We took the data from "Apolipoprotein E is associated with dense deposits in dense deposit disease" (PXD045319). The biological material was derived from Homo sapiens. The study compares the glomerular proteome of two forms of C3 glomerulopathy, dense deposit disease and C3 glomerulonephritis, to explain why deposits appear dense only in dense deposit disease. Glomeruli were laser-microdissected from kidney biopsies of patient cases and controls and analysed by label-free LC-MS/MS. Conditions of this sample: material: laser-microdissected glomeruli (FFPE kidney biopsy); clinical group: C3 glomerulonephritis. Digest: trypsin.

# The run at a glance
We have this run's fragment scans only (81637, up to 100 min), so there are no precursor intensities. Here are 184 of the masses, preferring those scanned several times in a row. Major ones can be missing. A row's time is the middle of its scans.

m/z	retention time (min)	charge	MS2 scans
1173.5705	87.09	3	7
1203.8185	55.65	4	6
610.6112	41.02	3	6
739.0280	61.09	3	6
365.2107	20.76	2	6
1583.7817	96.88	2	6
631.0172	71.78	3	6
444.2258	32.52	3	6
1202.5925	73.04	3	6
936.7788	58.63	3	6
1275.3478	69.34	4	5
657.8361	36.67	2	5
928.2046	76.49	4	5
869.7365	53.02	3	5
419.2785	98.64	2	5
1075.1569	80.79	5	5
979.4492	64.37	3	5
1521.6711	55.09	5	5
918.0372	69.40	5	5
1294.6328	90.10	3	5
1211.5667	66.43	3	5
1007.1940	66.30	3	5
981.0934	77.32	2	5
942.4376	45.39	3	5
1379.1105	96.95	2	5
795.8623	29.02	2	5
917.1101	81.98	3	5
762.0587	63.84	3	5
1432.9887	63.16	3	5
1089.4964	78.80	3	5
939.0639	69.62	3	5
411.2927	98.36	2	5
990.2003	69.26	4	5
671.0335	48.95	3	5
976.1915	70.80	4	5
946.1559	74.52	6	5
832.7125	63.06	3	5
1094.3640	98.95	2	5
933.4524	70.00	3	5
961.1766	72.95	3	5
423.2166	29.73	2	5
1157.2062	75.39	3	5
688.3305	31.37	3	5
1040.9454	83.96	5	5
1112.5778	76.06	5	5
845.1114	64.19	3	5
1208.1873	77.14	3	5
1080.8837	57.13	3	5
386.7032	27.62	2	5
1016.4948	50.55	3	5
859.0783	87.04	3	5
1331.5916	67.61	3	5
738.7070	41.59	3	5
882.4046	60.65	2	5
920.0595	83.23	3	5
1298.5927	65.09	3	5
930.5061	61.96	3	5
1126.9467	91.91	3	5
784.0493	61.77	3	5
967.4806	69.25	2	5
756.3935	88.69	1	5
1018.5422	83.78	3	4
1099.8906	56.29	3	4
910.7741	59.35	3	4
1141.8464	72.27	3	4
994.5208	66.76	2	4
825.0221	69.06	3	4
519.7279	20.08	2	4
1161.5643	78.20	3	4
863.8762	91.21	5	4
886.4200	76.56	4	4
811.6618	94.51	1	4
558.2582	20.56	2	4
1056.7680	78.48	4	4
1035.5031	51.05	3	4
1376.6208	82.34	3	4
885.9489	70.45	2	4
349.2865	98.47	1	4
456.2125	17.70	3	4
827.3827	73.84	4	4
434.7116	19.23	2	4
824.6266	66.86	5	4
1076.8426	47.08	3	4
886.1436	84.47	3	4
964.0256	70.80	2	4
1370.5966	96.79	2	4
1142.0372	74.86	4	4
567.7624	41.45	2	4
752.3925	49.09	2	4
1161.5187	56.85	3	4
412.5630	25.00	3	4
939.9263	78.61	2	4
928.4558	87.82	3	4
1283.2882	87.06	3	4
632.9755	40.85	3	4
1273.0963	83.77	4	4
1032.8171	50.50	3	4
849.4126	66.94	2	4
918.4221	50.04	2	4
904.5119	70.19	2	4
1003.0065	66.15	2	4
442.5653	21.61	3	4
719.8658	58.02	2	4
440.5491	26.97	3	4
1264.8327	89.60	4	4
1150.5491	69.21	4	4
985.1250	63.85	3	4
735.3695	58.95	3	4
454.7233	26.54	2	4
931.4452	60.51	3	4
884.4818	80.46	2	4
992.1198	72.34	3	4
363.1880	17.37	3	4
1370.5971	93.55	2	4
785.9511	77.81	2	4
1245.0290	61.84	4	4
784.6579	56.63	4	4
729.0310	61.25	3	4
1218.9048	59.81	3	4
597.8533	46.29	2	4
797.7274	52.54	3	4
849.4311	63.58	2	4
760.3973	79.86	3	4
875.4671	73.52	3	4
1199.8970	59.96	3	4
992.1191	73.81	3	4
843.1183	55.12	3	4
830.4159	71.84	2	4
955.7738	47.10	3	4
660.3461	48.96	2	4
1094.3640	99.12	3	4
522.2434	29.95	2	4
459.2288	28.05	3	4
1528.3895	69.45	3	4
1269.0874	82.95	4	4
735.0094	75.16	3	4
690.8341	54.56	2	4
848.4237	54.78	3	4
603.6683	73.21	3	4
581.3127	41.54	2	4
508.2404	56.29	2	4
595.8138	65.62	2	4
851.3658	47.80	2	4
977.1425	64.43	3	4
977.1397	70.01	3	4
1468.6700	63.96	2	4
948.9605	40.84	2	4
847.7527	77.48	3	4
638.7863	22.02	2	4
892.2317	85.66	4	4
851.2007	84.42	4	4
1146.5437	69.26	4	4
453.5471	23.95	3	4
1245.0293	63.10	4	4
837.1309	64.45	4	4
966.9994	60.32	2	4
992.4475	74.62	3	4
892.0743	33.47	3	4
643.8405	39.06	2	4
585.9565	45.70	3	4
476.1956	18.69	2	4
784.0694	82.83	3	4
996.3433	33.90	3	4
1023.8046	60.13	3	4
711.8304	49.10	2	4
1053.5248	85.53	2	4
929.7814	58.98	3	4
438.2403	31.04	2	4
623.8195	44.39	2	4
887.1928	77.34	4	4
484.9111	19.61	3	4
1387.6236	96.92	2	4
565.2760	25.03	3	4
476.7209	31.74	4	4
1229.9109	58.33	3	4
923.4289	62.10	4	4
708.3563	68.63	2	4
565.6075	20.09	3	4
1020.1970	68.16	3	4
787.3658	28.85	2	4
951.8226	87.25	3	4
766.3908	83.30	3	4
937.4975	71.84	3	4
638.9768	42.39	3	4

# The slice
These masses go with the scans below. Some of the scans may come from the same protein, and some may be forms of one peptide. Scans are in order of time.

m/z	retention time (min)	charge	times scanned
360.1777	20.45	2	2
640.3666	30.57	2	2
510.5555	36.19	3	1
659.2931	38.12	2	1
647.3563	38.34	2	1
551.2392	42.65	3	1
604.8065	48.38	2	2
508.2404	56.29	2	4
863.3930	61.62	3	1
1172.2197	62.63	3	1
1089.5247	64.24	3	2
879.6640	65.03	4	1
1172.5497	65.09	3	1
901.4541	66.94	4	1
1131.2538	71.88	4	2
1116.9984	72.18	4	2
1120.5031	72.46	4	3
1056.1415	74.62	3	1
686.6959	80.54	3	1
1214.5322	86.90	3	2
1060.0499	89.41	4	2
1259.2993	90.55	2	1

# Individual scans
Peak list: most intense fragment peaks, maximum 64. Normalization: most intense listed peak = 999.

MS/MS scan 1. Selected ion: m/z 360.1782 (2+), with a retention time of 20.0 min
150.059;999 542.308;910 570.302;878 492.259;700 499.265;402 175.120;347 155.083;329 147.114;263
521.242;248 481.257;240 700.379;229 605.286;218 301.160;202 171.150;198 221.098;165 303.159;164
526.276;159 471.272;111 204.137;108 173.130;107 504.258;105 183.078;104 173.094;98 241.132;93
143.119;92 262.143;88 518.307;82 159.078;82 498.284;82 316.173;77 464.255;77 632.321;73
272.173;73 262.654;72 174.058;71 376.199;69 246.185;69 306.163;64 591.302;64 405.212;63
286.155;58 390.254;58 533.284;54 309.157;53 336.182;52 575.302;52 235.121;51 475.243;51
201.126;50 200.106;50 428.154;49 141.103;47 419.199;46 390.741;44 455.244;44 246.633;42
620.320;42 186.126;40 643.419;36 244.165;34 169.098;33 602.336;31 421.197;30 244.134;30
Explained peaks:
mz,ion
150.059,y1
221.098,y2
241.132,b5-H2O++
301.160,b3
419.199,y4
471.272,a5
481.257,b5-H2O
499.265,b5
542.308,a6
570.302,b6
575.302,y5
632.321,y6
Peptide call: SGRPTAM
Chance of being right: 95%

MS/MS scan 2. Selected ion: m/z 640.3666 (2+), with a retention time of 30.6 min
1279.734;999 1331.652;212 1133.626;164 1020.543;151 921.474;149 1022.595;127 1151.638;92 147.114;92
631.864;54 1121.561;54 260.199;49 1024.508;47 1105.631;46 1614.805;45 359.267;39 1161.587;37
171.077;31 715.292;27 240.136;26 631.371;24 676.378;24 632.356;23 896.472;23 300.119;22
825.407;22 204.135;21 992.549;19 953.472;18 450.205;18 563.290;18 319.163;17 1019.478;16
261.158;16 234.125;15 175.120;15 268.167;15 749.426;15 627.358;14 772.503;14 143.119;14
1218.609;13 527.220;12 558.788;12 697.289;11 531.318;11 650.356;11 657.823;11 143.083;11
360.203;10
Explained peaks:
mz,ion
147.114,y1
240.136,b2-H2O
260.199,y2
359.267,y3
531.318,y5
631.371,p-H2O++
631.864,p-NH3++
650.356,b5
749.426,b6
772.503,y7
921.474,b8
992.549,a9
1020.543,b9
1022.595,y9
1105.631,a10
1133.626,b10
1151.638,y10
1279.734,p
Peptide call: KESYK[+14.0157]VGDVLK
Chance of being right: 90%

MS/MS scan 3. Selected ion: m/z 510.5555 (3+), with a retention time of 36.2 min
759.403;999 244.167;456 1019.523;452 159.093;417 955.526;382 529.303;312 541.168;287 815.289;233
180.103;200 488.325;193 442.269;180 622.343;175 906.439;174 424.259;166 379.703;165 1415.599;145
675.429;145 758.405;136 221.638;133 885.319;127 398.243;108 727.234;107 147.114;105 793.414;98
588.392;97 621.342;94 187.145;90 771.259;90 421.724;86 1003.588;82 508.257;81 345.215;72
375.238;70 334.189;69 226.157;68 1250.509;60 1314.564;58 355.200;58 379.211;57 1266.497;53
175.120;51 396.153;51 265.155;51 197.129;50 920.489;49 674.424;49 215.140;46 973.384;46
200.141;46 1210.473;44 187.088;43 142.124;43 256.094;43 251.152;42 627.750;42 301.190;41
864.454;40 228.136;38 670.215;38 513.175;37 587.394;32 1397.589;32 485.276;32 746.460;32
Explained peaks:
mz,ion
147.114,y1
159.093,imm(W)
187.145,a2
197.129,b2-H2O
215.140,b2
221.638,y4++
226.157,y2-H2O
244.167,y2
265.155,y5++
345.215,y3
424.259,y4-H2O
442.269,y4
529.303,y5
815.289,b7
Peptide call: ITC[+57.0215]TEEGWSPTPK plus an aluminium ion in place of three protons (+23.958 Da), site not determined
Chance of being right: 90%

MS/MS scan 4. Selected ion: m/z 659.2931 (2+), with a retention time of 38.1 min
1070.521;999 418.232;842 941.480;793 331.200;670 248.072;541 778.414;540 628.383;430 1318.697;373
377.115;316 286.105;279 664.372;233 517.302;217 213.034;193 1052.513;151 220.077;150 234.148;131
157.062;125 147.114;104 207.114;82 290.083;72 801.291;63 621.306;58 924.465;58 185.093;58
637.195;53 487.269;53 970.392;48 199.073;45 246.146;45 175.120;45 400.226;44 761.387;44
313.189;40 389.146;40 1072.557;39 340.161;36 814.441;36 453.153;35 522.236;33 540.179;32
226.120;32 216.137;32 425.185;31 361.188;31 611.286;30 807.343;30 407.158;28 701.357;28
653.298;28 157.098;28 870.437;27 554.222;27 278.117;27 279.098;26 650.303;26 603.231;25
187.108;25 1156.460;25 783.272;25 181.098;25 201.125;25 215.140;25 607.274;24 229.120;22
Explained peaks:
mz,ion
147.114,y1
157.098,SP-CO internal
185.093,SP internal
187.108,VS internal
216.137,y2-H2O
220.077,a2
234.148,y2
248.072,b2
278.117,YN internal
290.083,C[+57.0215]E internal
313.189,y3-H2O
331.200,y3
361.188,NFV internal
377.115,b3
389.146,EYN-H2O internal
400.226,y4-H2O
407.158,EYN internal
418.232,y4
425.185,YNF internal
517.302,y5
540.179,b4
637.195,b5-NH3
664.372,y6
761.387,y7-NH3
778.414,y7
801.291,b6
941.480,y8
1052.513,y9-H2O
1070.521,y9
Peptide call: SC[+57.0215]EYNFVSPSK
Chance of being right: 99%

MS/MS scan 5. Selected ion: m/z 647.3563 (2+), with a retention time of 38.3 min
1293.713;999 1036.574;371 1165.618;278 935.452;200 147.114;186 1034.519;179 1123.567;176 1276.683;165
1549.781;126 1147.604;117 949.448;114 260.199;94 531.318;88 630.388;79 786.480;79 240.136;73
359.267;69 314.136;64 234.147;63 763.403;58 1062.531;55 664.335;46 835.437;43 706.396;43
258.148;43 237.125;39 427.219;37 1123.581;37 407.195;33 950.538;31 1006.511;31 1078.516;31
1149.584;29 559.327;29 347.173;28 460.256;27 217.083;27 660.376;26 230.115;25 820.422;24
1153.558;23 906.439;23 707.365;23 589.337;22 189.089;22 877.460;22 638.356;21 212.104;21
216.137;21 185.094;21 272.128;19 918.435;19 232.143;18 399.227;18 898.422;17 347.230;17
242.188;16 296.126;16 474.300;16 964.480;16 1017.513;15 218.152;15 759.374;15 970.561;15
Against scan 2, this peptide measures about 13.98 Da heavier. Shared peaks include that scan's y1, y2, y3 and y5. Moved by the same mass: scan 2's b5 to 664.335, b6 to 763.403, b8 to 935.452, b9 to 1034.519, b10 to 1147.604.
Explained peaks:
mz,ion
147.114,y1
189.089,ES-CO internal
217.083,ES internal
240.136,b2-H2O
242.188,y2-H2O
258.148,b2
260.199,y2
272.128,VGD internal
359.267,y3
407.195,SYK[+27.9949] internal
474.300,y4
531.318,y5
630.388,y6
638.356,p-H2O++
664.335,b5
763.403,b6
786.480,y7
820.422,b7
918.435,b8-NH3
935.452,b8
1034.519,b9
1036.574,y9
1147.604,b10
1165.618,y10
1293.713,p
Peptide call: KESYK[+27.9949]VGDVLK
Chance of being right: 90%

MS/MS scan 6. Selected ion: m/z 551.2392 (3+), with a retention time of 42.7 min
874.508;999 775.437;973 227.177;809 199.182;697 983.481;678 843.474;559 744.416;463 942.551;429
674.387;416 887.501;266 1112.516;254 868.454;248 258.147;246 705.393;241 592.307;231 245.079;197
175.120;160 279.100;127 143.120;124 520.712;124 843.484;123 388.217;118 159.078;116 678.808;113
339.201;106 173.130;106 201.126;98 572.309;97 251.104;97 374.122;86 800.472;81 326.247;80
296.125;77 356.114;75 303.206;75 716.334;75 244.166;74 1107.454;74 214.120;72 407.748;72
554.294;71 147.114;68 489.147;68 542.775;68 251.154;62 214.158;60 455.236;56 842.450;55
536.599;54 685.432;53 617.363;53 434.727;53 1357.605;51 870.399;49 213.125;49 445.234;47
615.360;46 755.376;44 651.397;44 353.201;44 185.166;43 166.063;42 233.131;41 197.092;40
Explained peaks:
mz,ion
214.120,b4-H2O++
251.154,b2
279.100,y2-NH3
296.125,y2
353.201,b6++
356.114,DEE-H2O internal
374.122,DEE internal
388.217,b3
434.727,b7++
445.234,b4
592.307,b5
678.808,b11++
705.393,b6
868.454,b7
983.481,b8
1112.516,b9
Peptide call: IHHGFLYDEEDYN
Chance of being right: 99%

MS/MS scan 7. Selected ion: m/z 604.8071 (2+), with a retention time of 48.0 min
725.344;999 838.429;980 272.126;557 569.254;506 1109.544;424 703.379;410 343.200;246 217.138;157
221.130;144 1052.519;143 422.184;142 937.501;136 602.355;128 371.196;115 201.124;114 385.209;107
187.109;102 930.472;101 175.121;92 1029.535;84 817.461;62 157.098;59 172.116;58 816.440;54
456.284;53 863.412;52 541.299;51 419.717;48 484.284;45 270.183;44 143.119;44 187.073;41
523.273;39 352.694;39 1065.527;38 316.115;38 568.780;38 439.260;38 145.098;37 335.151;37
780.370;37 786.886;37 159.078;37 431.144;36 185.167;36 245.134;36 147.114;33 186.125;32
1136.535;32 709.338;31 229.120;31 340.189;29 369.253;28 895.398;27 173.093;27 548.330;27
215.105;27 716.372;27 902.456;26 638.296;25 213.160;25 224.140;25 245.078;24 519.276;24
Explained peaks:
mz,ion
157.098,b2
175.121,y1
185.167,VL-CO internal
187.109,DV-CO internal
213.160,VL internal
215.105,DV internal
270.183,LK[+27.9949] internal
272.126,b3
335.151,y2
343.200,a4
369.253,VLK[+27.9949] internal
371.196,b4
385.209,GDVL internal
419.717,y6++
422.184,y3
456.284,a5
484.284,b5
569.254,y4
725.344,y5
838.429,y6
937.501,y7
1052.519,y8
1109.544,y9
Peptide call: VGDVLK[+27.9949]FSC[+57.0215]R
Chance of being right: 90%

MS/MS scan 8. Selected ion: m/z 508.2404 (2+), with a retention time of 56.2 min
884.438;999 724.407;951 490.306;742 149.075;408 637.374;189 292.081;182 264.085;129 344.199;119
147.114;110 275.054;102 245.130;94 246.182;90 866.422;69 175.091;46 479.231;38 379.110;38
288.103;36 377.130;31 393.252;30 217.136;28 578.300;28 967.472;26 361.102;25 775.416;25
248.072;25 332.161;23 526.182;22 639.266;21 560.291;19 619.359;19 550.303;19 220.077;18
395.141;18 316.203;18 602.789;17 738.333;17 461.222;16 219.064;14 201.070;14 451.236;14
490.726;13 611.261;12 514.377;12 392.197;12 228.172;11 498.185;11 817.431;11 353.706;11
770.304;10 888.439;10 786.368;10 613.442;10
Explained peaks:
mz,ion
147.114,y1
217.136,FP-CO internal
220.077,C[+57.0215]S-CO internal
228.172,y2-H2O
245.130,FP internal
246.182,y2
248.072,C[+57.0215]S internal
264.085,a2
292.081,b2
332.161,SFP internal
344.199,PFV internal
353.706,y6-H2O++
361.102,b3-H2O
377.130,C[+57.0215]SF-H2O internal
379.110,b3
392.197,FPF internal
393.252,y3
395.141,C[+57.0215]SF internal
479.231,SFPF internal
490.306,y4
498.185,a4
526.182,b4
637.374,y5
724.407,y6
770.304,b6
866.422,y7-H2O
884.438,y7
Peptide call: MC[+57.0215]SFPFVK
Chance of being right: 99%

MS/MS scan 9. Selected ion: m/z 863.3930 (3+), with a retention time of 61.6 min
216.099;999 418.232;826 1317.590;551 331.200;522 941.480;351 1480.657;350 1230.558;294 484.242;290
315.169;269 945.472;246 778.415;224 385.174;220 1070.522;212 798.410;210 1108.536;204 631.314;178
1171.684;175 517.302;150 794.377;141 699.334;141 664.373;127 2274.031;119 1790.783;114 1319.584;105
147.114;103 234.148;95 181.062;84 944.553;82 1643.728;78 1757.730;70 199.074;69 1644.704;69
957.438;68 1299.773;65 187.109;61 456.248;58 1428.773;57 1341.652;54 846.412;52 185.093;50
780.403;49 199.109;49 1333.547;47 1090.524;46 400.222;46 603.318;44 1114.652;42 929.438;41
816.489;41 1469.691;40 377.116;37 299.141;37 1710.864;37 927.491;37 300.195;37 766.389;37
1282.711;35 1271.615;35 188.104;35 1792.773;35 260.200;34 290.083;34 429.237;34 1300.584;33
Compared with scan 4, this peptide measures about 1270.59 Da heavier. Shared peaks include that scan's y2, y3, y4, y5, y6, y7, y8 and y9.
Explained peaks:
mz,ion
147.114,y1
185.093,SP internal
187.109,VS internal
188.104,a2
199.074,b2-NH3
199.109,PT internal
216.099,b2
234.148,y2
290.083,C[+57.0215]E internal
315.169,b3
331.200,y3
377.116,SC[+57.0215]E internal
385.174,PTGE internal
400.222,y4-H2O
418.232,y4
484.242,PTGEV internal
517.302,y5
631.314,PTGEVF internal
664.373,y6
699.334,b7
778.415,y7
780.403,b8-H2O
798.410,b8
941.480,y8
945.472,b9
1070.522,y9
1090.524,b10-H2O
1108.536,b10
1230.558,y10
1271.615,b11
1317.590,y11
1480.657,y12
1643.728,y13
1790.783,y14
1792.773,b15-H2O
2274.031,y19
Peptide call: SQVPTGEVFYYSC[+57.0215]EYNFVSPSK
Chance of being right: 99%

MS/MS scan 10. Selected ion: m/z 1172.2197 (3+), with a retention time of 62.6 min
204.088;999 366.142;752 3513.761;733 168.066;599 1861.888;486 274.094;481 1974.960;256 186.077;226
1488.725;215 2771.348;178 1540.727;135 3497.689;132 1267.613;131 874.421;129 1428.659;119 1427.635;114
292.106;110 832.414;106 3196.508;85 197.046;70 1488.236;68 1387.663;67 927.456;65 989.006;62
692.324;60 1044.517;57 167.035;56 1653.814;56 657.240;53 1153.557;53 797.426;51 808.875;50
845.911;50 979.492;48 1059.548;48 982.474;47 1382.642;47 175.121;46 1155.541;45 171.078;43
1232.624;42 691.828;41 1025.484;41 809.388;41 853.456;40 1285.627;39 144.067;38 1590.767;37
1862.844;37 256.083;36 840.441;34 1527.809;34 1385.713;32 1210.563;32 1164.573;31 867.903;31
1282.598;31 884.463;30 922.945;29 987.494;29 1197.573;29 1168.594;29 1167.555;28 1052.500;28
Explained peaks:
mz,ion
292.106,b3-NH3
808.875,b16-H2O++
832.414,y7
922.945,b18-NH3++
979.492,b19-NH3++
982.474,b10
1044.517,b20++
1052.500,y9
1153.557,y10
1232.624,b12
1267.613,y11
1427.635,y12
1540.727,y13
1653.814,y14
1861.888,b18
1974.960,b19
Peptide call: NGHSESSGLIHLEGDTVQIIC[+57.0215]NTGYSLQNNEK
Chance of being right: 90%

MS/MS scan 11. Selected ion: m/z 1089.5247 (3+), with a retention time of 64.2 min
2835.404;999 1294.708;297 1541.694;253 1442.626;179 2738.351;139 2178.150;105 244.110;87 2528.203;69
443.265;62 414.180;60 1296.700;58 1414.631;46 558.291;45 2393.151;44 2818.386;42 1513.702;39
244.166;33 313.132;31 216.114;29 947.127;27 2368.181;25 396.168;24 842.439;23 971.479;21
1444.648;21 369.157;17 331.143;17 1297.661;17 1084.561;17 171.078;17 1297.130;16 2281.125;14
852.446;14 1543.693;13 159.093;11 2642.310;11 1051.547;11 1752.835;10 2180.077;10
Explained peaks:
mz,ion
159.093,imm(W)
216.114,a2
244.110,b2
244.166,y2
313.132,b3-H2O
331.143,b3
414.180,b4-H2O
443.265,y4
558.291,y5
842.439,y8
971.479,y9
1084.561,y10
1294.708,y12
2281.125,y20
2368.181,y21
2528.203,y22
2738.351,y24
2818.386,y25-NH3
2835.404,y25
Peptide call: GWSTPPIC[+57.0215]SFTK[+27.9949]GEC[+57.0215]HVPILEANVDAQPK
Chance of being right: 85%
Could also be: another sequence or form - 15%

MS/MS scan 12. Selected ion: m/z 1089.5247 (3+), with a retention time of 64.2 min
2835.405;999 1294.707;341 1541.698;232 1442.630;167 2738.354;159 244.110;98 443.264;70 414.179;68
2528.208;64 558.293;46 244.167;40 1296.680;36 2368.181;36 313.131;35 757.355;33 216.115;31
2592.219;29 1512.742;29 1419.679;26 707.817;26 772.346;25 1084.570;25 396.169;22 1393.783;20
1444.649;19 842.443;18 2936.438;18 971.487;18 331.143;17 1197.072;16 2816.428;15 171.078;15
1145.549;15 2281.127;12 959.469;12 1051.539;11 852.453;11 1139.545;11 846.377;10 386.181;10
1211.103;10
Same precursor as scan 11 and at about the same time. Shared peaks include scan 11's y9, y10, y12, y20, y21, y22, y24 and y25.
Explained peaks:
mz,ion
216.115,a2
244.110,b2
244.167,y2
313.131,b3-H2O
331.143,b3
414.179,b4-H2O
443.264,y4
558.293,y5
842.443,y8
971.487,y9
1084.570,y10
1139.545,b20-H2O++
1294.707,y12
1393.783,y13
2281.127,y20
2368.181,y21
2528.208,y22
2592.219,b23-H2O
2738.354,y24
2835.405,y25
2936.438,y26
Peptide call: GWSTPPIC[+57.0215]SFTK[+27.9949]GEC[+57.0215]HVPILEANVDAQPK
Chance of being right: 90%

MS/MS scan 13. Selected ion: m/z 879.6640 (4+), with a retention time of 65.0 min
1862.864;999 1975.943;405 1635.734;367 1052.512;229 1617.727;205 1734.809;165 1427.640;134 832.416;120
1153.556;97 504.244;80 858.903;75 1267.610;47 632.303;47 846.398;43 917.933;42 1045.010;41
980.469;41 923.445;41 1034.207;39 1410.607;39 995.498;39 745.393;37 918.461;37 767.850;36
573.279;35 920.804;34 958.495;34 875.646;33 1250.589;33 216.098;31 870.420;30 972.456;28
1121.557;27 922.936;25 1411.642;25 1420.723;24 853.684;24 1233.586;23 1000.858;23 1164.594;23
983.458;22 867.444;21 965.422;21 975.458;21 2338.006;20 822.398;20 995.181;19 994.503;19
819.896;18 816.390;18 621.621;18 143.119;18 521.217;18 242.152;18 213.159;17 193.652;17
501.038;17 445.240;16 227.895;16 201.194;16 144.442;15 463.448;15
Against scan 10, the neutral mass is about 0.99 Da heavier. The peaks in common include scan 10's y7, y9, y10, y11 and y12. Moved by the same mass, divided by the ion's charge: that scan's b10 to 983.458, b12 to 1233.586, b18 to 1862.864, b19 to 1975.943, b20++ to 1045.010.
Explained peaks:
mz,ion
216.098,NT internal
242.152,QI internal
504.244,y4
621.621,b18+++
632.303,y5
745.393,y6
767.850,b15++
832.416,y7
858.903,b17-H2O++
922.936,b18-H2O++
923.445,b18-H2O++ isotope
965.422,b10-H2O
983.458,b10
995.498,y8
1045.010,b20++
1052.512,y9
1153.556,y10
1233.586,b12
1250.589,y11-NH3
1267.610,y11
1410.607,y12-NH3
1427.640,y12
1617.727,b16-H2O
1635.734,b16
1734.809,b17
1862.864,b18
1975.943,b19
Peptide call: N[+0.9840]GHSESSGLIHLEGDTVQIIC[+57.0215]NTGYSLQNNEK
Chance of being right: 95%

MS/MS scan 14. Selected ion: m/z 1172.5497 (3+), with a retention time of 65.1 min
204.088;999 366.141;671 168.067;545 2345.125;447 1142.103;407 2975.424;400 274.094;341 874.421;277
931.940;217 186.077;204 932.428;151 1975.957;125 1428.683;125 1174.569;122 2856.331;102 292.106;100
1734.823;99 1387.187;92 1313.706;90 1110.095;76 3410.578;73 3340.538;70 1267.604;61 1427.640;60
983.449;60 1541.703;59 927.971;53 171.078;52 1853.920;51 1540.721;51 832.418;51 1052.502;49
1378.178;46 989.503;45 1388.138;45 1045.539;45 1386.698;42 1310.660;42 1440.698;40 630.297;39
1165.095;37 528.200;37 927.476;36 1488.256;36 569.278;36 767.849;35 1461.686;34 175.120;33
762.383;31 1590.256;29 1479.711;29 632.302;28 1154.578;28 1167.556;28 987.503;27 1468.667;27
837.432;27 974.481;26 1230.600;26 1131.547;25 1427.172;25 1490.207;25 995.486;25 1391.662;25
Same neutral mass as scan 13, at another charge and at about the same time. The peaks in common include that scan's b17, b19, y5, y7, y8, y9, y11 and y12.
Explained peaks:
mz,ion
292.106,b3-H2O
632.302,y5
767.849,b15++
832.418,y7
931.940,b18++
983.449,b10
995.486,y8
1052.502,y9
1267.604,y11
1427.640,y12
1540.721,y13
1734.823,b17
1975.957,b19
2345.125,b22-H2O
Peptide call: N[+0.9840]GHSESSGLIHLEGDTVQIIC[+57.0215]NTGYSLQNNEK
Chance of being right: 75%
Could also be: another sequence or form - 25%

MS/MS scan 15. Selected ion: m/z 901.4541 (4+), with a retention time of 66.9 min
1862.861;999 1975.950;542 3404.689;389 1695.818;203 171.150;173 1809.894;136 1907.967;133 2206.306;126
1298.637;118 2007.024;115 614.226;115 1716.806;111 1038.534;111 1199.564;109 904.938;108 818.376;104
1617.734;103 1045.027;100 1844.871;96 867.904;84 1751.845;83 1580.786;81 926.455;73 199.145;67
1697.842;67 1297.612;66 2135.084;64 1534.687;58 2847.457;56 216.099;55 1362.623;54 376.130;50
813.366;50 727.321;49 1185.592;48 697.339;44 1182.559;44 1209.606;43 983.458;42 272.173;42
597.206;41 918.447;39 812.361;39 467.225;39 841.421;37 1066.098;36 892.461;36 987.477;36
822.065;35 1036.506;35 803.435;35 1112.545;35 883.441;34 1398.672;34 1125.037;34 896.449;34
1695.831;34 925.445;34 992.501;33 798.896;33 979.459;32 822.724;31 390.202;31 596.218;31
Explained peaks:
mz,ion
171.150,a2
199.145,b2
390.202,y3
798.896,b15++
803.435,y8
892.461,b10-H2O
896.449,y17-NH3++
904.938,y17++
992.501,y27+++
1038.534,b11
1185.592,b12
1209.606,y22++
1580.786,y15
1695.818,y16
1695.831,b16
1907.967,b18
2007.024,y19
2135.084,y20
2847.457,y26
3404.689,y32
Peptide call: VVGGEDAKPGQFPWQVVLN[+0.9840]GKVDAFC[+57.0215]GGSIVNEK
Chance of being right: 85%
Could also be: another sequence or form - 15%

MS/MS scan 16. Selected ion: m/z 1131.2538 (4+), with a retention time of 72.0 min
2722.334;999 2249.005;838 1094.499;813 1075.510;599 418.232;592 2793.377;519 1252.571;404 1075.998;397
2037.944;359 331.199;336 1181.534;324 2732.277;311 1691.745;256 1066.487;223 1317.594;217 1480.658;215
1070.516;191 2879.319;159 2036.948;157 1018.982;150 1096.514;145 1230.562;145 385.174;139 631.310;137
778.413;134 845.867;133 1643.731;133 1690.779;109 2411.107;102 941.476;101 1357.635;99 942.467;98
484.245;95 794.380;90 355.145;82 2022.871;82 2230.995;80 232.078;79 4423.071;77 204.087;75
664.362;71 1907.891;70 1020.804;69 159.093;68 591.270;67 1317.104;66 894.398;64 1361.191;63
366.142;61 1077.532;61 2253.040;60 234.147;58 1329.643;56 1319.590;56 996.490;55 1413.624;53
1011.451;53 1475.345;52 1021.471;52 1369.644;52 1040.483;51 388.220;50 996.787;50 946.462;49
Explained peaks:
mz,ion
234.147,y2
331.199,y3
385.174,PTGE internal
418.232,y4
484.245,b4-H2O
631.310,b5-H2O
664.362,y6
778.413,y7
845.867,b13++
894.398,b14++
941.476,y8
1011.451,b16++
1040.483,b8
1066.487,b17-H2O++
1070.516,y9
1230.562,y10
1252.571,b21++
1317.104,b22++
1317.594,y11
1357.635,b23-H2O++
1413.624,b11
1480.658,y12
1643.731,y13
2230.995,b18-H2O
2249.005,b18
2732.277,b23
2879.319,b24
Peptide call: IHH[+57.0215]GFLYDEEDYNPFSQVPTGEVFYYSC[+57.0215]EYNFVSPSK
Chance of being right: 20%
Could also be: IH[+57.0215]HGFLYDEEDYNPFSQVPTGEVFYYSC[+57.0215]EYNFVSPSK - 20%; another sequence or form - 60%
Localization is not certain.

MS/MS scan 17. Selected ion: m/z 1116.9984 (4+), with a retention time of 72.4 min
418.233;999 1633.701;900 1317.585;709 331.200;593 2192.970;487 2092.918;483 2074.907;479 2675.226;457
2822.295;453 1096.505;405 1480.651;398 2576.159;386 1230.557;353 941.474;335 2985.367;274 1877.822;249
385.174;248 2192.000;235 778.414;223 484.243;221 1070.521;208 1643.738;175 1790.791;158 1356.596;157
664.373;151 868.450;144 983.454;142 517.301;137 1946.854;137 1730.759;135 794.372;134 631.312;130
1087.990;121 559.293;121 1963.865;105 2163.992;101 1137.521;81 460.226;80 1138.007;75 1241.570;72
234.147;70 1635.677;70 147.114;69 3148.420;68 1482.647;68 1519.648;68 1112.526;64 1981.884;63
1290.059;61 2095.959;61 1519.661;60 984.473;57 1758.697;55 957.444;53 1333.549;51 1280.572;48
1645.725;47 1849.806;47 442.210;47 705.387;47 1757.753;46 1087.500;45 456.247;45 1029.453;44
Compared with scan 9, the neutral mass is about 1876.81 Da heavier. Recurring here: scan 9's y7, y8, y9, y10, y11, y12, y13 and y14. Moved by the same mass: scan 9's b2 to 2092.918 (b17 here), b3 to 2192.000 (b18 here), b7 to 2576.159 (b22 here), b8 to 2675.226 (b23 here), b9 to 2822.295 (b24 here).
Explained peaks:
mz,ion
147.114,y1
234.147,y2
331.200,y3
385.174,PTGE internal
418.233,y4
460.226,PFSQ internal
484.243,PTGEV internal
517.301,y5
559.293,PFSQV internal
631.312,PTGEVF internal
664.373,y6
705.387,b6
778.414,y7
868.450,b7
941.474,y8
1029.453,y17-H2O++
1070.521,y9
1087.500,b18-H2O++
1087.990,b18-NH3++
1096.505,b18++
1112.526,b9
1137.521,y19++
1230.557,y10
1241.570,b10
1317.585,y11
1356.596,b11
1480.651,y12
1519.648,b12
1633.701,b13
1643.738,y13
1730.759,b14
1790.791,y14
1877.822,b15
1946.854,b16-H2O
2074.907,b17-H2O
2092.918,b17
2163.992,a18
2192.000,b18
2576.159,b22
2675.226,b23
2822.295,b24
2985.367,b25
3148.420,b26
Peptide call: IHHGFLYDEEDYNPFSQVPTGEVFYYSC[+57.0215]EYNFVSPSK
Chance of being right: 99%

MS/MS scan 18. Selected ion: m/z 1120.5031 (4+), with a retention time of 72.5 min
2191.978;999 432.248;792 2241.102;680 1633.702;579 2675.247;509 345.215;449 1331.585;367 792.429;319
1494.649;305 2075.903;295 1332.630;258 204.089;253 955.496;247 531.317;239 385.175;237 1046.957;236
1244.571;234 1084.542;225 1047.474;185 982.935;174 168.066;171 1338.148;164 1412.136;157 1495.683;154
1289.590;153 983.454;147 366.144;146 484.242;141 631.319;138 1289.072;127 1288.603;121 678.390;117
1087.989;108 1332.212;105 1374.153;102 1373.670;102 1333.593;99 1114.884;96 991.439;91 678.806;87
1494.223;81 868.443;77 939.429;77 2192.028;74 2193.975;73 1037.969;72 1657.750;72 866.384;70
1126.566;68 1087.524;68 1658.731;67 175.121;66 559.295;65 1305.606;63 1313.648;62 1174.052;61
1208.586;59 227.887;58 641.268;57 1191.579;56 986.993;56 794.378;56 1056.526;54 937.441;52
Explained peaks: none
Peptide call: no peptide assigned

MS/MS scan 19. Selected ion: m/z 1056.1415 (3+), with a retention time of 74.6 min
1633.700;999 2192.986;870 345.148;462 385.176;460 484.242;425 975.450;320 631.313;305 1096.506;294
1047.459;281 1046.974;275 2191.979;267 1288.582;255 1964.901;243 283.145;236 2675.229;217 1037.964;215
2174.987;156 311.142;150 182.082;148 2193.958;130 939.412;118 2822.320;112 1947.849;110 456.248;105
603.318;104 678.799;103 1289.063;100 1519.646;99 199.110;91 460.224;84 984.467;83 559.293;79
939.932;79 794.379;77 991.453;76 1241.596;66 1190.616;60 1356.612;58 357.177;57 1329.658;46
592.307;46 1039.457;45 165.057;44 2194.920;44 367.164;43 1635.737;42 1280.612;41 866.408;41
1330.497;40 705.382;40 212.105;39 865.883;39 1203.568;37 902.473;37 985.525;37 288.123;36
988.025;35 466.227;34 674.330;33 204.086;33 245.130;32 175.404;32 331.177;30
Relative to scan 17, this peptide measures about 1298.56 Da lighter. Recurring here: that scan's b6, b11, b12, b13, b18, b18++, b23 and b24. Shifted by that mass: scan 17's y12 to 182.082 (y1 here).
Explained peaks:
mz,ion
182.082,y1
199.110,PT internal
212.105,NP internal
245.130,PF internal
283.145,FY-CO internal
288.123,TGE internal
311.142,FY internal
345.148,y2
385.176,PTGE internal
460.224,PFSQ internal
484.242,PTGEV internal
559.293,PFSQV internal
592.307,b5
631.313,PTGEVF internal
678.799,b11++
705.382,b6
865.883,b14++
939.412,b15++
975.450,y8
1037.964,b17-H2O++
1046.974,b17++
1096.506,b18++
1288.582,b22++
1356.612,b11
1519.646,b12
1633.700,b13
1947.849,b16-NH3
2174.987,b18-NH3
2191.979,b18
2675.229,b23
2822.320,b24
Peptide call: IHHGFLYDEEDYNPFSQVPTGEVFYY
Chance of being right: 99%

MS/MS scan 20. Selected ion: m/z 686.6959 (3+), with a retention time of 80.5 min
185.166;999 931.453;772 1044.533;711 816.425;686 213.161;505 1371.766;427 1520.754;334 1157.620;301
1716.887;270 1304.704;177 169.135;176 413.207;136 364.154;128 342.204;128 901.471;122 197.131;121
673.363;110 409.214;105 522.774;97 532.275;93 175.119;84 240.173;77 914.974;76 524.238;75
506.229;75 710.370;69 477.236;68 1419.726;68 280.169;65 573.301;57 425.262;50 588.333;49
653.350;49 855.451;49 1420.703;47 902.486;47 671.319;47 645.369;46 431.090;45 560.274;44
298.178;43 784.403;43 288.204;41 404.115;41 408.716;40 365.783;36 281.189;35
Explained peaks:
mz,ion
169.135,PV-CO internal
175.119,y1
185.166,a2
197.131,PV internal
213.161,b2
280.169,PVT-H2O internal
288.204,y2
298.178,PVT internal
342.204,b3
364.154,TDF internal
408.716,y6++
413.207,PVTD internal
425.262,y3
477.236,TDFL internal
522.774,y8++
560.274,PVTDF internal
588.333,y4
673.363,PVTDFL internal
710.370,y11++
816.425,y6
901.471,b8
914.974,y15-NH3++
931.453,y7
1044.533,y8
1157.620,y9
1304.704,y10
1419.726,y11
1520.754,y12
1716.887,y14
Peptide call: LVEPVTDFLLDMPYHIR
Chance of being right: 99%

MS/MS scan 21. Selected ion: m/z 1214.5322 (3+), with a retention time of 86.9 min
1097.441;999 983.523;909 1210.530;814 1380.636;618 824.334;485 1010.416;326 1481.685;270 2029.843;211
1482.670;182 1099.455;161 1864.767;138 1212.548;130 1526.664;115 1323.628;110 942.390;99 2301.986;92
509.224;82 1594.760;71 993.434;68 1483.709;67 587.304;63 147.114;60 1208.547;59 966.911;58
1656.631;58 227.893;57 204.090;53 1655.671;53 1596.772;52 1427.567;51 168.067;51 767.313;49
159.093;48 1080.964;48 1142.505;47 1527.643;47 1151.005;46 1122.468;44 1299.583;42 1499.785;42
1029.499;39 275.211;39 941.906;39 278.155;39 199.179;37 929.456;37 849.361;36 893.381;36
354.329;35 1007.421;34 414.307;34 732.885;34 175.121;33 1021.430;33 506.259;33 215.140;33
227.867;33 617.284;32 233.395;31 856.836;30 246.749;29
Explained peaks:
mz,ion
147.114,y1
159.093,imm(W)
215.140,LT internal
278.155,y2
509.224,y4
767.313,y6
824.334,y7
1010.416,y8
1080.964,b21++
1097.441,y9
1151.005,b23-H2O++
1208.547,p-H2O+++
1210.530,y10
1323.628,y11
1380.636,y12
1427.567,b14
1481.685,y13
1594.760,y14
1655.671,b16
2029.843,b20-H2O
2301.986,b23-NH3
Peptide call: DSC[+57.0215]QGDSGGPHVTEVEGTSFLTGIISWGEEC[+57.0215]AMK
Chance of being right: 90%

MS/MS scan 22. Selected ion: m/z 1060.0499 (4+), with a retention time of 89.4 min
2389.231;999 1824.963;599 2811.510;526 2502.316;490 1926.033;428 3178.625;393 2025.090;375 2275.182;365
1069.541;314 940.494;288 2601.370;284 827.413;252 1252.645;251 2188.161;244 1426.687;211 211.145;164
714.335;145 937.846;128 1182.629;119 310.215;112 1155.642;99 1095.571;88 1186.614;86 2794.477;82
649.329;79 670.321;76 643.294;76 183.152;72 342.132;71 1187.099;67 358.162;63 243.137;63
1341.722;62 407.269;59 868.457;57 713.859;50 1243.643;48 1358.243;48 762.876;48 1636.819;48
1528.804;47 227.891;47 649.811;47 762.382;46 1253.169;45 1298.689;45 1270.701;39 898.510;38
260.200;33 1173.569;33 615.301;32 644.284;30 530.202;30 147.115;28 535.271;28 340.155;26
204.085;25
Explained peaks:
mz,ion
147.115,y1
183.152,PL-CO internal
211.145,PL internal
243.137,LE internal
260.200,y2
310.215,PLV internal
340.155,ELD-H2O internal
342.132,DEP internal
358.162,ELD internal
407.269,y3
530.202,b4
535.271,b9++
643.294,b5
649.329,b11++
713.859,b12++
714.335,b6
762.382,b13++
827.413,b7
868.457,b15++
898.510,y7
937.846,y24+++
940.494,b8
1069.541,b9
1155.642,y9
1182.629,b10
1186.614,y20-NH3++
1252.645,y10-H2O
1270.701,y10
1341.722,y11
1426.687,b12
1636.819,b14
1824.963,y15
1926.033,y16
2025.090,y17
2188.161,y18
2275.182,y19
2389.231,y20
2502.316,y21
2601.370,y22
2794.477,y24-NH3
2811.510,y24
Peptide call: YNHDIALLELDEPLVLNSYVTPIC[+57.0215]IADKEYTNIFLK
Chance of being right: 99%

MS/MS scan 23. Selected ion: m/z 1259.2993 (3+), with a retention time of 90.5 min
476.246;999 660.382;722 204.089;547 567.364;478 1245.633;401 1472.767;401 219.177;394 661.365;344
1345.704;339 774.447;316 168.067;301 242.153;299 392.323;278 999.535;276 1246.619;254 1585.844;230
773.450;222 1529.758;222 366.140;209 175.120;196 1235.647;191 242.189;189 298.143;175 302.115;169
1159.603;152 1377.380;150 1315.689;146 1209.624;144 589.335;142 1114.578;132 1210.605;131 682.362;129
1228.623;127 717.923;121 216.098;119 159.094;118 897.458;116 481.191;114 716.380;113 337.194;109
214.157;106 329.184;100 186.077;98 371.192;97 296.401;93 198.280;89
Explained peaks:
mz,ion
159.094,imm(W)
216.098,AGS internal
298.143,PAE internal
302.115,b2
329.184,SQL internal
476.246,y4
589.335,y5
682.362,b6
773.450,y7
774.447,y7 isotope
999.535,b9
1114.578,y20-NH3++
1228.623,y11-NH3
1245.633,y11
1472.767,y13
1529.758,b15
1585.844,y14
Peptide call: WDIPGIFVASVEAGSPAEFSQLQVDDEIIAINNTK via the M+2 peak
Chance of being right: 55%
Could also be: WDIPGIFVASVEAGSPAEFSQ[+0.9840]LQVDDEIIAINNTK via the M+1 peak - 30%
Deamidation and a 13C precursor both add about 1 Da.

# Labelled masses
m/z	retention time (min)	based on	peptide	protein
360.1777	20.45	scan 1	SGRPTAM	LMO7
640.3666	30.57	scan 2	KESYK[+14.0157]VGDVLK	CFHR5
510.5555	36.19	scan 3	ITC[+57.0215]TEEGWSPTPK with an aluminium ion in place of three protons (+23.958 Da) (unlocalised)	CFHR5 (or a close relative)
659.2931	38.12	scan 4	SC[+57.0215]EYNFVSPSK	CFHR5 (or a close relative)
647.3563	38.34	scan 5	KESYK[+27.9949]VGDVLK	CFHR5
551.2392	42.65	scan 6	IHHGFLYDEEDYN	CFHR5
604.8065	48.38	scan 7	VGDVLK[+27.9949]FSC[+57.0215]R	CFHR5
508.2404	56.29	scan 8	MC[+57.0215]SFPFVK	CFHR5
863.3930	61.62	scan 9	SQVPTGEVFYYSC[+57.0215]EYNFVSPSK	CFHR5 (or a close relative)
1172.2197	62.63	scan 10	NGHSESSGLIHLEGDTVQIIC[+57.0215]NTGYSLQNNEK	CFHR5
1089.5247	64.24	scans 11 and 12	GWSTPPIC[+57.0215]SFTK[+27.9949]GEC[+57.0215]HVPILEANVDAQPK	CFHR5
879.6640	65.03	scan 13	N[+0.9840]GHSESSGLIHLEGDTVQIIC[+57.0215]NTGYSLQNNEK	CFHR5
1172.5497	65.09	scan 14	N[+0.9840]GHSESSGLIHLEGDTVQIIC[+57.0215]NTGYSLQNNEK (uncertain)	CFHR5, if the peptide is right
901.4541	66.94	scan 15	VVGGEDAKPGQFPWQVVLN[+0.9840]GKVDAFC[+57.0215]GGSIVNEK	F9
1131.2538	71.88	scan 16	IHH[+57.0215]GFLYDEEDYNPFSQVPTGEVFYYSC[+57.0215]EYNFVSPSK (only a guess)	CFHR5, if the peptide is right
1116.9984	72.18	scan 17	IHHGFLYDEEDYNPFSQVPTGEVFYYSC[+57.0215]EYNFVSPSK	CFHR5
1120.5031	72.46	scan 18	no label	-
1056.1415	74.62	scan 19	IHHGFLYDEEDYNPFSQVPTGEVFYY	CFHR5
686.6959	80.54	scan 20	LVEPVTDFLLDMPYHIR	PDGFRB
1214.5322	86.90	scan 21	DSC[+57.0215]QGDSGGPHVTEVEGTSFLTGIISWGEEC[+57.0215]AMK	F9
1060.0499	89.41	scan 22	YNHDIALLELDEPLVLNSYVTPIC[+57.0215]IADKEYTNIFLK	F9
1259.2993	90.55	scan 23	WDIPGIFVASVEAGSPAEFSQLQVDDEIIAINNTK via the M+2 peak (uncertain)	LMO7

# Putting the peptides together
- Scans 1 and 23: 2 peptides of LIM domain only protein 7 (LMO7, Q8WWI1). These scans cover residues 1061-1095 and 1677-1683 of its 1683 residues.
- Scans 2, 3, 4, 5, 6, 7, 8, 9, 10, 11, 12, 13, 17 and 19: 11 peptides of Complement factor H-related protein 5 (CFHR5, Q9BXR6). These scans cover residues 28-64, 70-82, 86-125 and 133-176 of its 569 residues. 3 of the peptides could also come from a close relative. Scans 14 and 16 may belong here too.
- Scans 15, 21 and 22: 3 peptides of Coagulation factor IX (F9, P00740). These scans cover residues 227-260, 312-347 and 405-438 of its 461 residues.